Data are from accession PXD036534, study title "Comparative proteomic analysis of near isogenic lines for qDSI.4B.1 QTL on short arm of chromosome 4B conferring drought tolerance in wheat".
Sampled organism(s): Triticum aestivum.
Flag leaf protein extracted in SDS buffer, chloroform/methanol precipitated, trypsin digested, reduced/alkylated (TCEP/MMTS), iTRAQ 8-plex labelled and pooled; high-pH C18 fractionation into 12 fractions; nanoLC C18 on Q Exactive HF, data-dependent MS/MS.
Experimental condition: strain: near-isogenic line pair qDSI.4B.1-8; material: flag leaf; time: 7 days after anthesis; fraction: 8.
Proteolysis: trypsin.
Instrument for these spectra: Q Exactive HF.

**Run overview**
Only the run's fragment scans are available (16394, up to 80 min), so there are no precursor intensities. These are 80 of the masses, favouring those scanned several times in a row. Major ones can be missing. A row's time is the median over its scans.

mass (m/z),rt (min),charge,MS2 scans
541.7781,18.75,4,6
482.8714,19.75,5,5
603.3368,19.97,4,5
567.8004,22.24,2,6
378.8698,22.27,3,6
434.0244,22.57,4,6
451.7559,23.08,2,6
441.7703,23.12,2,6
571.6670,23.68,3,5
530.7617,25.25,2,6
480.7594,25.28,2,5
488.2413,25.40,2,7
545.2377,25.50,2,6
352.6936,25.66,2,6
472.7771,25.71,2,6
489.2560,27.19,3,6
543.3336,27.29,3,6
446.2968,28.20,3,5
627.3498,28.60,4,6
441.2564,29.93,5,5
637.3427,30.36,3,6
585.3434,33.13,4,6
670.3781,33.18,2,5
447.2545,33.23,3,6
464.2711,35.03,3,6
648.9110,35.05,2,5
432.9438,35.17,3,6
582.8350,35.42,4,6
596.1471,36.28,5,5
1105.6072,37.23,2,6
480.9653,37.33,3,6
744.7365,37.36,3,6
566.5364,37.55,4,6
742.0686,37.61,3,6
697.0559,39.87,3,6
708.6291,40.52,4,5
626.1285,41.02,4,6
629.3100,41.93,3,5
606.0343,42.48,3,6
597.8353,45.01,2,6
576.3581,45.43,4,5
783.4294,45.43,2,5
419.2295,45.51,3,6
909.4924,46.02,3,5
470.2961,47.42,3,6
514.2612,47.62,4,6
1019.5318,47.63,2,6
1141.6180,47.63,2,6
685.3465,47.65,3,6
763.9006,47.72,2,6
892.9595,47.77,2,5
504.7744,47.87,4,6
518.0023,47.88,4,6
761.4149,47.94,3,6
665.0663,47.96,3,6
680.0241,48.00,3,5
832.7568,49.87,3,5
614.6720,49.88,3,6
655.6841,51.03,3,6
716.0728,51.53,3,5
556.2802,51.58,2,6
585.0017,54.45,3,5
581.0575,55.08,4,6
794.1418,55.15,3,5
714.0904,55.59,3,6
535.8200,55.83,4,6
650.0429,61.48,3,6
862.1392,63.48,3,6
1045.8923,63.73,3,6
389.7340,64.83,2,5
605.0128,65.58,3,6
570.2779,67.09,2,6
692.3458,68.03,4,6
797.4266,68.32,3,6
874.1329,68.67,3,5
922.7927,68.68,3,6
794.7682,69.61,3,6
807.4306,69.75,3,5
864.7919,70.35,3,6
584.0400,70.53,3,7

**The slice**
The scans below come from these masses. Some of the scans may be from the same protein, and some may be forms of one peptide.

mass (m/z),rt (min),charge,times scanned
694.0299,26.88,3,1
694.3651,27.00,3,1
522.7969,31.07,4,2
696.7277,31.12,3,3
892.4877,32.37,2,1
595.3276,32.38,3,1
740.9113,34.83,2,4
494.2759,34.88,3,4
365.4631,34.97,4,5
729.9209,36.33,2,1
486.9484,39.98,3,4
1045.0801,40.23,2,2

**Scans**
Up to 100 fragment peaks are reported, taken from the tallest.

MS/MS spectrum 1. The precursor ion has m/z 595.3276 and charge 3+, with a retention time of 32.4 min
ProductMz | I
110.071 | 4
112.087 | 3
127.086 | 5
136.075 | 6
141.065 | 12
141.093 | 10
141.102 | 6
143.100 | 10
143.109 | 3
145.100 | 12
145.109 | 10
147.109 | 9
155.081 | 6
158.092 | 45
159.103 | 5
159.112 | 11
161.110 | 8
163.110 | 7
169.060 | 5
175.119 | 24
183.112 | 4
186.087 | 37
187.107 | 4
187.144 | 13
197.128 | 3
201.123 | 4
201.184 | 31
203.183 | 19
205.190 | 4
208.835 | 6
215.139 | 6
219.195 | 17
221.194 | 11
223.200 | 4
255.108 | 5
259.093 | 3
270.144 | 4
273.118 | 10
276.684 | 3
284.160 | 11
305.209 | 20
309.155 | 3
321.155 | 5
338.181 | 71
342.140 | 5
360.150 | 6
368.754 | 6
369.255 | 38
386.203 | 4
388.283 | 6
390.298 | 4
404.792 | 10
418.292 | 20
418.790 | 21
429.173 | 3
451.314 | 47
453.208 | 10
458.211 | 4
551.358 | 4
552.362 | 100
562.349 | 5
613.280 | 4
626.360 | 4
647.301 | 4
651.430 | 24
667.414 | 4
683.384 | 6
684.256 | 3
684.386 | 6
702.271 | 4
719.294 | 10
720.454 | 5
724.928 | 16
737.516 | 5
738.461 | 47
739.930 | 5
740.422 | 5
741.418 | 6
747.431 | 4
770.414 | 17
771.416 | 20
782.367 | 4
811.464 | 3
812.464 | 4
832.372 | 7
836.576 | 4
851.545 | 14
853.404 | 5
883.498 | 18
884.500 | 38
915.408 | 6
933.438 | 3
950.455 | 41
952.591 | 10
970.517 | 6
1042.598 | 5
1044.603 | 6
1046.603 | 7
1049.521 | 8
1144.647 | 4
Fragment ions:
451.314  y1
552.362  y2
276.684  y2++
651.430  y3
738.461  y4
851.545  y5
952.591  y6
186.087  b2
273.118  b3
360.150  b4
719.294  b8
832.372  b9
720.454  y4-H2O
747.431  y12-H2O++
169.060  b2-NH3
255.108  b3-H2O
342.140  b4-H2O
429.173  b5-H2O
702.271  b8-NH3
915.408  b10-H2O
158.092  a2
386.203  int TGNI
305.209  tag ion
Putative IDs:
* NASSSTGNITLSVTK(itraq8) [99%]
Protein: 33 kDa subunit of oxygen evolving system of photosystem II (CAMPLR22A2D_LOCUS2439, A0A9R1J1K1)

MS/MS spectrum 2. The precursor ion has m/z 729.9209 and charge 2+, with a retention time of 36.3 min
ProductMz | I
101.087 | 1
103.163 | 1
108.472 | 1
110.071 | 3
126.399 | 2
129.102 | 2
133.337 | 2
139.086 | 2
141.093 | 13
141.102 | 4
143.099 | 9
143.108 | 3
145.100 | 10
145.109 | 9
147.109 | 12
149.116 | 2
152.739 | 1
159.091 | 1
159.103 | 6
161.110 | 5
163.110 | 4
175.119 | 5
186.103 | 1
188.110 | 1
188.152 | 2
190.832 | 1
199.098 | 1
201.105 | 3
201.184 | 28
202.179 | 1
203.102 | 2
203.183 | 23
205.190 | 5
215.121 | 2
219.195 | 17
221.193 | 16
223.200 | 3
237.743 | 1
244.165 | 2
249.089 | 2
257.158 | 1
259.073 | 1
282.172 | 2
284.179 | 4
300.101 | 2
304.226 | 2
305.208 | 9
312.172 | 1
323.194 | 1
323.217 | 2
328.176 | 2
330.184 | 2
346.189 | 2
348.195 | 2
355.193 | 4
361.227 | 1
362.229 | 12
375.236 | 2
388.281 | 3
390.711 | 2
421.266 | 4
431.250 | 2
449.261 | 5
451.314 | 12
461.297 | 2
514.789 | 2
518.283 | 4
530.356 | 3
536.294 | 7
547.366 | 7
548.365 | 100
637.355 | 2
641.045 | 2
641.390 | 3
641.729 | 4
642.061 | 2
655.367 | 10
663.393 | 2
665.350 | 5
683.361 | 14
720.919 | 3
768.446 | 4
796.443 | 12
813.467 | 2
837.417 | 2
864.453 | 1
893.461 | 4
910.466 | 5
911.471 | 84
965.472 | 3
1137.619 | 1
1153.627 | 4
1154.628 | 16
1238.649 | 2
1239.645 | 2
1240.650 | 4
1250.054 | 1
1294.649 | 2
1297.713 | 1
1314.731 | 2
Fragment ions:
451.314  y1
548.365  y2
663.393  y3
362.229  b1
449.261  b2
536.294  b3
683.361  b4
796.443  b5
911.471  b6
530.356  y2-H2O
431.250  b2-H2O
518.283  b3-H2O
665.350  b4-H2O
893.461  b6-H2O
421.266  a2
655.367  a4
768.446  a5
720.919  precursor-H2O++
305.208  tag ion
Putative IDs:
* (itraq8)-GSSFLDPK(itraq8) [99%]
Protein: 33 kDa subunit of oxygen evolving system of photosystem II (CAMPLR22A2D_LOCUS2439, A0A9R1J1K1)

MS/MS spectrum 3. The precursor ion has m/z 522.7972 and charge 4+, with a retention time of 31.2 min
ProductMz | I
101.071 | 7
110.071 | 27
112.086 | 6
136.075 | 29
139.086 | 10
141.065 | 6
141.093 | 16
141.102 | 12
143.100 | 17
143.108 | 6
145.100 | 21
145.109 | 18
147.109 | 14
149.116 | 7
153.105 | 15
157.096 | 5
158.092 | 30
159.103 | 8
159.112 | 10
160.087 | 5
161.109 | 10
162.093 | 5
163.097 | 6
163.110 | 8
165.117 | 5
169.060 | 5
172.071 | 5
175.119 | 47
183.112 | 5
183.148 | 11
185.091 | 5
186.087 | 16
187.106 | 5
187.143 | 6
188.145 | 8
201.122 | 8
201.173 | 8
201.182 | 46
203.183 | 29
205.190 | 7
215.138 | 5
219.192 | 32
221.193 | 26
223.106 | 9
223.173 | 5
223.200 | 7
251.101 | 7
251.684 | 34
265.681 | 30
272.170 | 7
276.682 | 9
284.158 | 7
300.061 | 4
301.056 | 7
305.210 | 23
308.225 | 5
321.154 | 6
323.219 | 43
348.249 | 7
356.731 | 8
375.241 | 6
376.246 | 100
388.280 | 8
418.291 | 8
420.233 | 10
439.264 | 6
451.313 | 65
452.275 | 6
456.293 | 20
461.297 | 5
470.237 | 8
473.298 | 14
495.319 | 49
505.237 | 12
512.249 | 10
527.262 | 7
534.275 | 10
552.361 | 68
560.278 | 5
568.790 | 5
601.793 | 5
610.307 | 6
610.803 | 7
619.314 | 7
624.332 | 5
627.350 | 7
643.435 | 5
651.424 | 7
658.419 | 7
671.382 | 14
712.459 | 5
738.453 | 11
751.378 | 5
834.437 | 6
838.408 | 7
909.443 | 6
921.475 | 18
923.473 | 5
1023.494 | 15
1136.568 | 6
Compared with scan 1, the neutral mass is about 304.20 Da heavier. Recurring here: that scan's y1, y2, y2++, y3 and y4. Shifted by that mass: that scan's b8 to 1023.494, b9 to 1136.568.
Fragment ions:
451.313  y1
552.361  y2
276.682  y2++
651.424  y3
738.453  y4
751.378  b5
909.443  b7
1023.494  b8
1136.568  b9
305.210  tag ion
Putative IDs:
* (itraq8)-NASSSTGNITLSVTK(itraq8) [90%]
Protein: 33 kDa subunit of oxygen evolving system of photosystem II (CAMPLR22A2D_LOCUS2439, A0A9R1J1K1)

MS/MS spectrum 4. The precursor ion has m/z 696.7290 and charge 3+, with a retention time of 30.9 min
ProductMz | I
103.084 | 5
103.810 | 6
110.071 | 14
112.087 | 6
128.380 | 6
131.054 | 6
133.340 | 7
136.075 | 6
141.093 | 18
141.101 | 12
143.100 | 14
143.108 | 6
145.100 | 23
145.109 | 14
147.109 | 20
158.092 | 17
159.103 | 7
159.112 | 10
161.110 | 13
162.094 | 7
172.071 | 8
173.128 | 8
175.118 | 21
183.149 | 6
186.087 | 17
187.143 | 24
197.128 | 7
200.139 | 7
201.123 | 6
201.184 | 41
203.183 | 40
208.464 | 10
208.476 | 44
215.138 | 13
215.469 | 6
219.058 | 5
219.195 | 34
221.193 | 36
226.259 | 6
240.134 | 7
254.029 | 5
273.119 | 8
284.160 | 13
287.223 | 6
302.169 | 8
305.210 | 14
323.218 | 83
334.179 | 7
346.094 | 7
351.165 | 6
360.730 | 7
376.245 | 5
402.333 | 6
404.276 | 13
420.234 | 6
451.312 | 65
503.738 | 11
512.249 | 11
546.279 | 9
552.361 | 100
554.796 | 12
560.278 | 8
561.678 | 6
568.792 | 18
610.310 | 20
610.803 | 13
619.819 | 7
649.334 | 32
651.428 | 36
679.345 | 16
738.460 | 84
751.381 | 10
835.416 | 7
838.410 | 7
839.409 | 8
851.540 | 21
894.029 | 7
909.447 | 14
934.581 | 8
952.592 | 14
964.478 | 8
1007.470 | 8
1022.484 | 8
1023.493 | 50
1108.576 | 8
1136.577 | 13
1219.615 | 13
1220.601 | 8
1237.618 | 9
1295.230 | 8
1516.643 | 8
Same neutral mass as scan 3, at another charge and at about the same time. Recurring here: scan 3's b5, b7, b8, b9, y1, y2, y3 and y4.
Fragment ions:
451.312  y1
552.361  y2
651.428  y3
738.460  y4
851.540  y5
952.592  y6
751.381  b5
909.447  b7
1023.493  b8
1136.577  b9
1237.618  b10
360.730  y4-H2O++
934.581  y6-H2O
1219.615  b10-H2O
1220.601  b10-NH3
1108.576  a9
273.119  int TGN
284.160  int TLS-H2O
302.169  int TLS
305.210  tag ion
Putative IDs:
* (itraq8)-NASSSTGNITLSVTK(itraq8) [99%]
Protein: 33 kDa subunit of oxygen evolving system of photosystem II (CAMPLR22A2D_LOCUS2439, A0A9R1J1K1)

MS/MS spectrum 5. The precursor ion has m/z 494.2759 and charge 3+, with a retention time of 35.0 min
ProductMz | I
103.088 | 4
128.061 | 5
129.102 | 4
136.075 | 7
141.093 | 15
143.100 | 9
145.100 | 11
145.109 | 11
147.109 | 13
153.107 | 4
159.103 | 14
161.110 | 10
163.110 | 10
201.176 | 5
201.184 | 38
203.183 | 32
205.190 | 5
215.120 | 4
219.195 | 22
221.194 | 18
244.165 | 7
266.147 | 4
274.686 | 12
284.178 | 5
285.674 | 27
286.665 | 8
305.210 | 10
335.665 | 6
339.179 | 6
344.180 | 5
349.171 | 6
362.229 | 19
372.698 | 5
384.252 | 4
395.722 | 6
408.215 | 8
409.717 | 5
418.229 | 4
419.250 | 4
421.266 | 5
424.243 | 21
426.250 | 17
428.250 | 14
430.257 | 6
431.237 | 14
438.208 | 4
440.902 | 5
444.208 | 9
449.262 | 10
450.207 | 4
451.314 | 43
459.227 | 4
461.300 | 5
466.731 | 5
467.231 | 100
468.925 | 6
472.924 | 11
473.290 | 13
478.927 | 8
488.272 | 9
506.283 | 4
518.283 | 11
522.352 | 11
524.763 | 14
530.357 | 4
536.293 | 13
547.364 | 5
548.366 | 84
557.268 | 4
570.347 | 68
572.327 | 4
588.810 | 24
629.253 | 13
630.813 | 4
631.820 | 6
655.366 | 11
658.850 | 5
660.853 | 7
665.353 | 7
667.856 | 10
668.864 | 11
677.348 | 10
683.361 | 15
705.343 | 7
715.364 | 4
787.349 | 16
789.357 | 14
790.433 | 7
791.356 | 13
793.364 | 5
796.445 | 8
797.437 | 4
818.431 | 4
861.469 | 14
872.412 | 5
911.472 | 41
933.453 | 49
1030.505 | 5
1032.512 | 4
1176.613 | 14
Against scan 2, this peptide measures about 21.98 Da heavier. Recurring here: that scan's b1, b2, b3, b4, b5, y1 and y2. Moved by the same mass: that scan's b6 to 933.453.
Fragment ions:
451.314  y1
548.366  y2
274.686  y2++
362.229  b1
449.262  b2
536.293  b3
683.361  b4
796.445  b5
933.453  b6
1030.505  b7
530.357  y2-H2O
518.283  b3-H2O
665.353  b4-H2O
421.266  a2
655.366  a4
488.272  precursor-H2O+++
305.210  tag ion
Putative IDs:
* (itraq8)-GSSFLDPK(itraq8) plus a sodium ion in place of a proton (+21.982 Da), site not determined [90%]
Protein: 33 kDa subunit of oxygen evolving system of photosystem II (CAMPLR22A2D_LOCUS2439, A0A9R1J1K1)

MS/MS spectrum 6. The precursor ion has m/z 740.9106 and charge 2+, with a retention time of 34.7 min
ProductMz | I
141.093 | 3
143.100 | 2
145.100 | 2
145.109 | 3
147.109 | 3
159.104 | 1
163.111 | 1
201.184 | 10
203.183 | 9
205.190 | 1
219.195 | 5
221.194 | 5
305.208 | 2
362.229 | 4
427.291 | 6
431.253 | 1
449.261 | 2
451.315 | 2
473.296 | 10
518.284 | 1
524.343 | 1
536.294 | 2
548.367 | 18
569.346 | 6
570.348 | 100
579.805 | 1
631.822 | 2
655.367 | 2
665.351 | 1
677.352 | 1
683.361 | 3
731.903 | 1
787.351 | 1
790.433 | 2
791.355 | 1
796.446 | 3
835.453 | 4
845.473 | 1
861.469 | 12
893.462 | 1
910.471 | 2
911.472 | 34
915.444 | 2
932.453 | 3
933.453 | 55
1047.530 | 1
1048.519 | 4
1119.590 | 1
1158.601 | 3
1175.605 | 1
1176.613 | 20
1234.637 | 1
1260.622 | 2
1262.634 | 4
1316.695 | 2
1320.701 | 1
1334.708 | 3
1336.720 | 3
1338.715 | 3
The same neutral mass as scan 5, at another charge and at about the same time. Recurring here: scan 5's b1, b2, b3, b4, b5, b6, y1 and y2.
Fragment ions:
451.315  y1
548.367  y2
1119.590  y7
362.229  b1
449.261  b2
536.294  b3
683.361  b4
796.446  b5
933.453  b6
431.253  b2-H2O
518.284  b3-H2O
665.351  b4-H2O
915.444  b6-H2O
655.367  a4
731.903  precursor-H2O++
305.208  tag ion
Putative IDs:
* (itraq8)-GSSFLDPK(itraq8) and a sodium ion in place of a proton (+21.982 Da), position not fixed by the fragments [90%]
Protein: 33 kDa subunit of oxygen evolving system of photosystem II (CAMPLR22A2D_LOCUS2439, A0A9R1J1K1)

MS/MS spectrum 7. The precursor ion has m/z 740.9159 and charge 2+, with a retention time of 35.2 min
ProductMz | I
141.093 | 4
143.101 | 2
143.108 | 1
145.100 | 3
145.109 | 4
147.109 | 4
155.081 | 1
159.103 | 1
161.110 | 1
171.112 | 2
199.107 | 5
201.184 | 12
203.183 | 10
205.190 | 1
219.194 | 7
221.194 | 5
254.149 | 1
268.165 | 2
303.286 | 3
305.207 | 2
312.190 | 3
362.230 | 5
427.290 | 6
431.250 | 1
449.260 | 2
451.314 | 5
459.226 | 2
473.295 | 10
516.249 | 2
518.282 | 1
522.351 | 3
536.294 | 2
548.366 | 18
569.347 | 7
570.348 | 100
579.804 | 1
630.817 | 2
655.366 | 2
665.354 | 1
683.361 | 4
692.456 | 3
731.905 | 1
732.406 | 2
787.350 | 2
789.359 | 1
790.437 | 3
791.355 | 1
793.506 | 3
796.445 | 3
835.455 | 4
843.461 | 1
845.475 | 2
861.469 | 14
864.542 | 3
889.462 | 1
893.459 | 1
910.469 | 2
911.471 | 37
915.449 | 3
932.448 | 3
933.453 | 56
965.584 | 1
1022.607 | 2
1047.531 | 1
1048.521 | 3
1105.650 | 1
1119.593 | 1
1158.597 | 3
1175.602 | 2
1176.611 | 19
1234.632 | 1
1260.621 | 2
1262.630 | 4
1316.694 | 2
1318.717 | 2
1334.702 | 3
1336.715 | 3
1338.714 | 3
Same precursor as scan 6. Recurring here: scan 6's b2, b3, b4, b5, b6, y1, y2 and y7.
Fragment ions:
451.314  y1
548.366  y2
1119.593  y7
362.230  b1
449.260  b2
536.294  b3
683.361  b4
796.445  b5
933.453  b6
431.250  b2-H2O
518.282  b3-H2O
665.354  b4-H2O
915.449  b6-H2O
655.366  a4
731.905  precursor-H2O++
305.207  tag ion
732.406  precursor-H2O++ iso1
Putative IDs:
* (itraq8)-GSSFLDPK(itraq8) + a sodium ion in place of a proton (+21.982 Da) (site open) [90%]
Protein: 33 kDa subunit of oxygen evolving system of photosystem II (CAMPLR22A2D_LOCUS2439, A0A9R1J1K1)

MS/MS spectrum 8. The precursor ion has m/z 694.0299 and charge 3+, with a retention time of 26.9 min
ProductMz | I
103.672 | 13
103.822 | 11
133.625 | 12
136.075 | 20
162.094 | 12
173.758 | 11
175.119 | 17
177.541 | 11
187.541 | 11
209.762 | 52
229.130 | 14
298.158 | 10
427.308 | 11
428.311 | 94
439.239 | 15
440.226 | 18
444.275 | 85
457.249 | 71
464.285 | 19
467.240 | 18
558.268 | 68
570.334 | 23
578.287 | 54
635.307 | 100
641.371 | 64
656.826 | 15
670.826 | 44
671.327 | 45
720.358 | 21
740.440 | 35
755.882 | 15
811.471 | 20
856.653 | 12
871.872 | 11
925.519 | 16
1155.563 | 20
Fragment ions:
175.119  y1
457.249  y5
229.130  y5++
570.334  y6
641.371  y7
740.440  y8
811.471  y9
925.519  y10
439.239  b7++
1155.563  b9
578.287  b9++
635.307  b10++
670.826  b11++
720.358  b12++
755.882  b13++
440.226  y5-NH3
136.075  Y immonium
671.327  b11++ iso1
Putative IDs:
* (itraq8)-GRGGSTGYDNAVALPAGGR [90%]
Protein: 33 kDa subunit of oxygen evolving system of photosystem II (CAMPLR22A2D_LOCUS2439, A0A9R1J1K1)

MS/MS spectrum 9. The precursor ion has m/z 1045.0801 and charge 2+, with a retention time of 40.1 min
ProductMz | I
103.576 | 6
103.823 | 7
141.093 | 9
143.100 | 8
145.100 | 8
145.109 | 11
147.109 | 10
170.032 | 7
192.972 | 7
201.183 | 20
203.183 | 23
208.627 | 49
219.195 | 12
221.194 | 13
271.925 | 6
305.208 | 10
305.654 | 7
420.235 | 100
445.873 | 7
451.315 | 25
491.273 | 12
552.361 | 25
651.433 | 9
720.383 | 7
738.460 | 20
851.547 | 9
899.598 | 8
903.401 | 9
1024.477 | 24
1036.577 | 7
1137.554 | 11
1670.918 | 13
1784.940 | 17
Against scan 4, this peptide measures about 0.98 Da heavier. The peaks in common include that scan's y1, y2, y3, y4 and y5. Shifted by that mass: that scan's b8 to 1024.477, b9 to 1137.554.
Fragment ions:
451.315  y1
552.361  y2
651.433  y3
738.460  y4
851.547  y5
420.235  b1
491.273  b2
1024.477  b8
1137.554  b9
305.208  tag ion
Putative IDs:
* (itraq8)-N(deam)ASSSTGNITLSVTK(itraq8) [99%]
Protein: 33 kDa subunit of oxygen evolving system of photosystem II (CAMPLR22A2D_LOCUS2439, A0A9R1J1K1)

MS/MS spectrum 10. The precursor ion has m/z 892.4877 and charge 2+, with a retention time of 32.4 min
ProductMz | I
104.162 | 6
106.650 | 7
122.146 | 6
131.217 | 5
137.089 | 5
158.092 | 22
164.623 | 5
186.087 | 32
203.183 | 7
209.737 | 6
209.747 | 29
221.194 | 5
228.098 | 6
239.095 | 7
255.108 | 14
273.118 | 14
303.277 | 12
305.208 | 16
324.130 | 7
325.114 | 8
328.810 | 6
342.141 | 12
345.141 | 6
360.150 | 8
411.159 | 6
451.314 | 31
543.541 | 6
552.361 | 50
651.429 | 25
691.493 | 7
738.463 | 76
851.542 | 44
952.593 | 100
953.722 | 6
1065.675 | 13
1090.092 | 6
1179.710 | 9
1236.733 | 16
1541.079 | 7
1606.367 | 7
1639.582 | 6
Same neutral mass as scan 1, at another charge and at about the same time. Recurring here: that scan's b3, b4, y1, y2, y3, y4, y5 and y6.
Fragment ions:
451.314  y1
552.361  y2
651.429  y3
738.463  y4
851.542  y5
952.593  y6
1065.675  y7
1179.710  y8
1236.733  y9
186.087  b2
273.118  b3
360.150  b4
255.108  b3-H2O
342.141  b4-H2O
158.092  a2
305.208  tag ion
Putative IDs:
* NASSSTGNITLSVTK(itraq8) [99%]
Protein: 33 kDa subunit of oxygen evolving system of photosystem II (CAMPLR22A2D_LOCUS2439, A0A9R1J1K1)

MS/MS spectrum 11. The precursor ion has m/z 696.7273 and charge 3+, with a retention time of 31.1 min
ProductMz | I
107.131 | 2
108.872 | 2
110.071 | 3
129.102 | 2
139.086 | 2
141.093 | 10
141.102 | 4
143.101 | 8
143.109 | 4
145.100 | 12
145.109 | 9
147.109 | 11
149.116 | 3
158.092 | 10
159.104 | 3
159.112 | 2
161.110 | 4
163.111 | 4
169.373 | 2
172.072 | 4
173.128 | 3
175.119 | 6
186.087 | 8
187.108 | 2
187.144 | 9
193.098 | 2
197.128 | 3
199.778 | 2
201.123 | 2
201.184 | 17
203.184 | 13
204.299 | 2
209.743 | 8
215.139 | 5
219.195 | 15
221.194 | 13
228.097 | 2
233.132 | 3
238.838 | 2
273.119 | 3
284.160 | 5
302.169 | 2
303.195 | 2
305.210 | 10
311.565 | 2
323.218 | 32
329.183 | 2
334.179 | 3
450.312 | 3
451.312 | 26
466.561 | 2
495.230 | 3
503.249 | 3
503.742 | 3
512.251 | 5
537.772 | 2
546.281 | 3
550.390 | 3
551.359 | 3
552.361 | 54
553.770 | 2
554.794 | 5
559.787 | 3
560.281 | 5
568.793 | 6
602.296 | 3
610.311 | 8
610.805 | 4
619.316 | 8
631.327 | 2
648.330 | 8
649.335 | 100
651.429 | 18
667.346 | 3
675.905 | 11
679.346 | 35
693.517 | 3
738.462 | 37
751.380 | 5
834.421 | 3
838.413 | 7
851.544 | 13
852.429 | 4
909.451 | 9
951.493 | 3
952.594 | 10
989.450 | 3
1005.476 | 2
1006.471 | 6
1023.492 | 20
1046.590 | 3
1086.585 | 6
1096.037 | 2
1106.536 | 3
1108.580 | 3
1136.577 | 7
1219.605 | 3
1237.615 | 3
Same neutral mass as scan 3, at another charge and at about the same time. Shared peaks include scan 3's b5, b7, b8, b9, y1, y2, y3 and y4.
Fragment ions:
451.312  y1
552.361  y2
651.429  y3
738.462  y4
851.544  y5
952.594  y6
751.380  b5
852.429  b6
909.451  b7
1023.492  b8
1136.577  b9
1237.615  b10
834.421  b6-H2O
1005.476  b8-H2O
1006.471  b8-NH3
1219.605  b10-H2O
1108.580  a9
273.119  int TGN
284.160  int TLS-H2O
302.169  int TLS
305.210  tag ion
Putative IDs:
* (itraq8)-NASSSTGNITLSVTK(itraq8) [99%]
Protein: 33 kDa subunit of oxygen evolving system of photosystem II (CAMPLR22A2D_LOCUS2439, A0A9R1J1K1)

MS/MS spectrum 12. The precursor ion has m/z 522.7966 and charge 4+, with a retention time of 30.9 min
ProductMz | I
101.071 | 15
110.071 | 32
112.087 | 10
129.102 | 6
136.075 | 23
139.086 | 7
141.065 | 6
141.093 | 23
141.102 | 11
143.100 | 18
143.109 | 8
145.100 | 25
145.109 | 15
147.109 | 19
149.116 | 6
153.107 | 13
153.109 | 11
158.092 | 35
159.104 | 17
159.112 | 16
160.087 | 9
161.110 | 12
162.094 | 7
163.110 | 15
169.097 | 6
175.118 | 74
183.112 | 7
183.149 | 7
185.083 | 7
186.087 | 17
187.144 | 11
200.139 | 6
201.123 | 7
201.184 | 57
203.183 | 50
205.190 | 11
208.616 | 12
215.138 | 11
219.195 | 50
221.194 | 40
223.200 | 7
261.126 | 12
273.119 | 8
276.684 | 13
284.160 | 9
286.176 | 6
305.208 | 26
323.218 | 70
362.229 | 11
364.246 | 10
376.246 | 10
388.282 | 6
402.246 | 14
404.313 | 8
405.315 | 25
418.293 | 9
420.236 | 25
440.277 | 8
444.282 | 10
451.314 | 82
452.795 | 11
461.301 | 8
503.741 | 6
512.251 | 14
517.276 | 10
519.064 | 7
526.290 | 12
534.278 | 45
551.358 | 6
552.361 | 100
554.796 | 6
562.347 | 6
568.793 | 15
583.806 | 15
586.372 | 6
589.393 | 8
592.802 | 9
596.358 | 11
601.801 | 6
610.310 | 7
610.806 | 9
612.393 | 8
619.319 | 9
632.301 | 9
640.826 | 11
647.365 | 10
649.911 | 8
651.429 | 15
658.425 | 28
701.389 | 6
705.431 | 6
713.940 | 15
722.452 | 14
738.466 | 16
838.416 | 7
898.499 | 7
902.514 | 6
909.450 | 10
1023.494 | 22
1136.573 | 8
Same precursor as scan 3 and at about the same time. The peaks in common include scan 3's b7, b8, b9, y1, y2, y2++, y3 and y4.
Fragment ions:
451.314  y1
552.361  y2
276.684  y2++
651.429  y3
738.466  y4
909.450  b7
1023.494  b8
1136.573  b9
305.208  tag ion
Putative IDs:
* (itraq8)-NASSSTGNITLSVTK(itraq8) [99%]
Protein: 33 kDa subunit of oxygen evolving system of photosystem II (CAMPLR22A2D_LOCUS2439, A0A9R1J1K1)

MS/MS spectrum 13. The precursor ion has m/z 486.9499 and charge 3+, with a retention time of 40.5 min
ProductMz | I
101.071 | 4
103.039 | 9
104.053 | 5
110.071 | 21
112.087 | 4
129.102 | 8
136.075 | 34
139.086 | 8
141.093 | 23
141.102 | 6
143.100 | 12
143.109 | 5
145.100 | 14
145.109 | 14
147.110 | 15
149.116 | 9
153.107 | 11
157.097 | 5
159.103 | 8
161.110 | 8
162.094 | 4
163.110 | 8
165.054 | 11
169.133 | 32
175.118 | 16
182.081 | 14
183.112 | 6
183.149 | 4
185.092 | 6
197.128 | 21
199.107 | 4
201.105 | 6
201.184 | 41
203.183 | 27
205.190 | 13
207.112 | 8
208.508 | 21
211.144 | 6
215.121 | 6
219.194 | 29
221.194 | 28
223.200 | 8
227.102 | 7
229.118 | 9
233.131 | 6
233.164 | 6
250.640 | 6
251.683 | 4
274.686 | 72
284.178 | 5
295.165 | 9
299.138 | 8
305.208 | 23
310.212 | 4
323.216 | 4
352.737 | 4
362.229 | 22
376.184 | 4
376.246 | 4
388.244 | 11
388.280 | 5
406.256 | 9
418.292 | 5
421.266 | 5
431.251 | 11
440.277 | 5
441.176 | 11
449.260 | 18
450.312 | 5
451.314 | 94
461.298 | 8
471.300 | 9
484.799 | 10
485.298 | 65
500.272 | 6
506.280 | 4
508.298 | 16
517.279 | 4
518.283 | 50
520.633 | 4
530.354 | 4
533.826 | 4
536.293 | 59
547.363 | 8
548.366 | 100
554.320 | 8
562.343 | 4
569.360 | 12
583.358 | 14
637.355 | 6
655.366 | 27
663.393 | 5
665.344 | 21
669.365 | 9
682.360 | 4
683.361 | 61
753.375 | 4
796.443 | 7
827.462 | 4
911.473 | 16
The same neutral mass as scan 2, at another charge, but 4 min later. The peaks in common include scan 2's b2, b3, b4, b5, b6, y1, y2 and y3.
Fragment ions:
451.314  y1
548.366  y2
274.686  y2++
663.393  y3
362.229  b1
449.260  b2
536.293  b3
683.361  b4
796.443  b5
911.473  b6
530.354  y2-H2O
431.251  b2-H2O
518.283  b3-H2O
665.344  b4-H2O
421.266  a2
508.298  a3
655.366  a4
376.184  int FLD
305.208  tag ion
Putative IDs:
* (itraq8)-GSSFLDPK(itraq8) [99%]
Protein: 33 kDa subunit of oxygen evolving system of photosystem II (CAMPLR22A2D_LOCUS2439, A0A9R1J1K1)

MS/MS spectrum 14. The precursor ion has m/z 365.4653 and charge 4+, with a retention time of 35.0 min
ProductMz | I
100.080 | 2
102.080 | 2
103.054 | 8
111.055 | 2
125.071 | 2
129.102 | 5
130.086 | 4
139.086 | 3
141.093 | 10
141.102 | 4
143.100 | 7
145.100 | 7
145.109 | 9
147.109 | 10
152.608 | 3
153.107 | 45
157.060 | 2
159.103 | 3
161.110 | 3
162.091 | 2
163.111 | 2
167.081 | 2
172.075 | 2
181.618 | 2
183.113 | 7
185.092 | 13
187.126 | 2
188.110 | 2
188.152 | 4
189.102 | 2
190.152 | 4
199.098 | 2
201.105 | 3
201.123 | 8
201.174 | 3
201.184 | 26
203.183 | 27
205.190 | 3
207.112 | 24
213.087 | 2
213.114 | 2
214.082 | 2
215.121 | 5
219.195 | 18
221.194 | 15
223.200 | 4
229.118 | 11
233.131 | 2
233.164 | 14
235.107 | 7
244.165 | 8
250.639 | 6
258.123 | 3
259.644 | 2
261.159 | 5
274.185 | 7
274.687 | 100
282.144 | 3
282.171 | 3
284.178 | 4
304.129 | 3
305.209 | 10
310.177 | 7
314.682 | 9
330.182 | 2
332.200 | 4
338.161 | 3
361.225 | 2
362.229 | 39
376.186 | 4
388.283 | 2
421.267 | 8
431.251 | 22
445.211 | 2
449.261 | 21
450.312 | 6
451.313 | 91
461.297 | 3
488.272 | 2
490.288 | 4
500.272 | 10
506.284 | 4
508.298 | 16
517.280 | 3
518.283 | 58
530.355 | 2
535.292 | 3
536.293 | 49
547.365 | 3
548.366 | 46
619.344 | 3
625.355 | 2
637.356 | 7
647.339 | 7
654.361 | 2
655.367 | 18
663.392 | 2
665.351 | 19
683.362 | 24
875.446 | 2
The same neutral mass as scan 13, in a different charge state, but 5 min earlier. Shared peaks include scan 13's b1, b2, b3, b4, y1, y2, y2++ and y3.
Fragment ions:
451.313  y1
548.366  y2
274.687  y2++
663.392  y3
332.200  y3++
362.229  b1
449.261  b2
536.293  b3
683.362  b4
530.355  y2-H2O
431.251  b2-H2O
518.283  b3-H2O
665.351  b4-H2O
421.267  a2
508.298  a3
655.367  a4
185.092  int DP-CO
201.123  int LD-CO
207.112  int SF-CO
213.087  int DP
229.118  int LD
233.164  int FL-CO
235.107  int SF
261.159  int FL
376.186  int FLD
305.209  tag ion
Putative IDs:
* (itraq8)-GSSFLDPK(itraq8) [99%]
Protein: 33 kDa subunit of oxygen evolving system of photosystem II (CAMPLR22A2D_LOCUS2439, A0A9R1J1K1)

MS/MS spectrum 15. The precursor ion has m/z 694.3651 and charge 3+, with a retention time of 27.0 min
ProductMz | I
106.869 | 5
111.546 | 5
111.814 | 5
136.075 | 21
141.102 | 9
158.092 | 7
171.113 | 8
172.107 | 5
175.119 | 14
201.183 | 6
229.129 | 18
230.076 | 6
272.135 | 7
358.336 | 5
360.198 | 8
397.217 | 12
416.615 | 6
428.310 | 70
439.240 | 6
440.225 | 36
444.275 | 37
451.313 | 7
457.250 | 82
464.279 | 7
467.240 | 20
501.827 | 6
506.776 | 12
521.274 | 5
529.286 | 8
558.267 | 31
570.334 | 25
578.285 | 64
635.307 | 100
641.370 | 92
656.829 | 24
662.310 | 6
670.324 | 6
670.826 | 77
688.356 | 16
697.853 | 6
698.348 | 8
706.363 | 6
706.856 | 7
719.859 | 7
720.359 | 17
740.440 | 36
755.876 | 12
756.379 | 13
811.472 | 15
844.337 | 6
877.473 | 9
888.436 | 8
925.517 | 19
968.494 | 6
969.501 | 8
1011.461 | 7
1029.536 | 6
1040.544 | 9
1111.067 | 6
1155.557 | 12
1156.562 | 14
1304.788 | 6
Fragment ions:
175.119  y1
360.198  y4
457.250  y5
229.129  y5++
570.334  y6
641.370  y7
740.440  y8
811.472  y9
925.517  y10
877.473  b7
439.240  b7++
1040.544  b8
1155.557  b9
578.285  b9++
635.307  b10++
670.826  b11++
720.359  b12++
755.876  b13++
158.092  y1-NH3
272.135  y3-NH3
440.225  y5-NH3
662.310  b11-NH3++
688.356  precursor-NH3+++
171.113  int AV
230.076  int DN
136.075  Y immonium
756.379  b13++ iso1
1156.562  b9 iso1
Putative IDs:
* (itraq8)-GRGGSTGYDNAVALPAGGR picked at isotope +1 [99%]
Protein: 33 kDa subunit of oxygen evolving system of photosystem II (CAMPLR22A2D_LOCUS2439, A0A9R1J1K1)

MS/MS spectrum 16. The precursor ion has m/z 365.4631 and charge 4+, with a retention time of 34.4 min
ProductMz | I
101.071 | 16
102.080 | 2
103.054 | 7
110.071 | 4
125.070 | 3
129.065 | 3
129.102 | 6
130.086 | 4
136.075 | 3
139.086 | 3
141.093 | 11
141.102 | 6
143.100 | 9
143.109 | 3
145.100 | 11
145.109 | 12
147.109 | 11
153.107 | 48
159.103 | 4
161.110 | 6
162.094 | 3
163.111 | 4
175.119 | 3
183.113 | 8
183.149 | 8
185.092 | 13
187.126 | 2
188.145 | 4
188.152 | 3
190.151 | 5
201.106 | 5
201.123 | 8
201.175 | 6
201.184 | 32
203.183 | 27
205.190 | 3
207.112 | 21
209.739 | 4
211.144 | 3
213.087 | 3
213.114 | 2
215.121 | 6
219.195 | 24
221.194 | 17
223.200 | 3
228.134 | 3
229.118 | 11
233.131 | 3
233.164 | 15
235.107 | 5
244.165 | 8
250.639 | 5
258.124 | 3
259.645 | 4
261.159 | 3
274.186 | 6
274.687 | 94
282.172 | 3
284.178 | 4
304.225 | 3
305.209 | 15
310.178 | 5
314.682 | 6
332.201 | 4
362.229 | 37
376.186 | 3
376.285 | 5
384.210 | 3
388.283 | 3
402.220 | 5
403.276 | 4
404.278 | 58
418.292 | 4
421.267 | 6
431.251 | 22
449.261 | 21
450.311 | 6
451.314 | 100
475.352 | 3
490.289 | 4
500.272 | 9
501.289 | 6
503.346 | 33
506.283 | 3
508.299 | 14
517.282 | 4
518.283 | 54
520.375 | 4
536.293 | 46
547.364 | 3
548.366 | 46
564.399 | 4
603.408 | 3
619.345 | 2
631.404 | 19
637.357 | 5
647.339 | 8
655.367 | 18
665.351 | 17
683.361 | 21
The same neutral mass as scan 2, in a different charge state, but 2 min earlier. Recurring here: scan 2's b1, b2, b3, b4, y1 and y2.
Fragment ions:
451.314  y1
548.366  y2
274.687  y2++
332.201  y3++
362.229  b1
449.261  b2
536.293  b3
683.361  b4
431.251  b2-H2O
518.283  b3-H2O
665.351  b4-H2O
421.267  a2
508.299  a3
655.367  a4
185.092  int DP-CO
201.123  int LD-CO
207.112  int SF-CO
213.087  int DP
229.118  int LD
233.164  int FL-CO
235.107  int SF
261.159  int FL
376.186  int FLD
305.209  tag ion
Putative IDs:
* (itraq8)-GSSFLDPK(itraq8) [90%]
Protein: 33 kDa subunit of oxygen evolving system of photosystem II (CAMPLR22A2D_LOCUS2439, A0A9R1J1K1)

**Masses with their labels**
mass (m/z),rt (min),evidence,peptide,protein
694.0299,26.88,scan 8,(itraq8)-GRGGSTGYDNAVALPAGGR,33 kDa subunit of oxygen evolving system of photosystem II (A0A9R1J1K1)
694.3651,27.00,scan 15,(itraq8)-GRGGSTGYDNAVALPAGGR picked at isotope +1,33 kDa subunit of oxygen evolving system of photosystem II (A0A9R1J1K1)
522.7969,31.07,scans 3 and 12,(itraq8)-NASSSTGNITLSVTK(itraq8),33 kDa subunit of oxygen evolving system of photosystem II (A0A9R1J1K1)
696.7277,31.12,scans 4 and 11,(itraq8)-NASSSTGNITLSVTK(itraq8),33 kDa subunit of oxygen evolving system of photosystem II (A0A9R1J1K1)
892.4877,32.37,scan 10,NASSSTGNITLSVTK(itraq8),33 kDa subunit of oxygen evolving system of photosystem II (A0A9R1J1K1)
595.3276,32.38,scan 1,NASSSTGNITLSVTK(itraq8),33 kDa subunit of oxygen evolving system of photosystem II (A0A9R1J1K1)
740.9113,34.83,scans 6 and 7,(itraq8)-GSSFLDPK(itraq8) + a sodium ion in place of a proton (+21.982 Da) (site open),33 kDa subunit of oxygen evolving system of photosystem II (A0A9R1J1K1)
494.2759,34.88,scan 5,(itraq8)-GSSFLDPK(itraq8) with a sodium ion in place of a proton (+21.982 Da); the site is not settled,33 kDa subunit of oxygen evolving system of photosystem II (A0A9R1J1K1)
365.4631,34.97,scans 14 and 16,(itraq8)-GSSFLDPK(itraq8),33 kDa subunit of oxygen evolving system of photosystem II (A0A9R1J1K1)
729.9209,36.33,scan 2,(itraq8)-GSSFLDPK(itraq8),33 kDa subunit of oxygen evolving system of photosystem II (A0A9R1J1K1)
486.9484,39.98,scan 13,(itraq8)-GSSFLDPK(itraq8),33 kDa subunit of oxygen evolving system of photosystem II (A0A9R1J1K1)
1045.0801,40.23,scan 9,(itraq8)-N(deam)ASSSTGNITLSVTK(itraq8),33 kDa subunit of oxygen evolving system of photosystem II (A0A9R1J1K1)

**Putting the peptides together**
- Scans 1, 2, 3, 4, 5, 6, 7, 8, 9, 10, 11, 12, 13, 14, 15 and 16: 3 peptides of 33 kDa subunit of oxygen evolving system of photosystem II (CAMPLR22A2D_LOCUS2439, A0A9R1J1K1). These scans cover residues 236-262 and 275-289 of its 332 residues.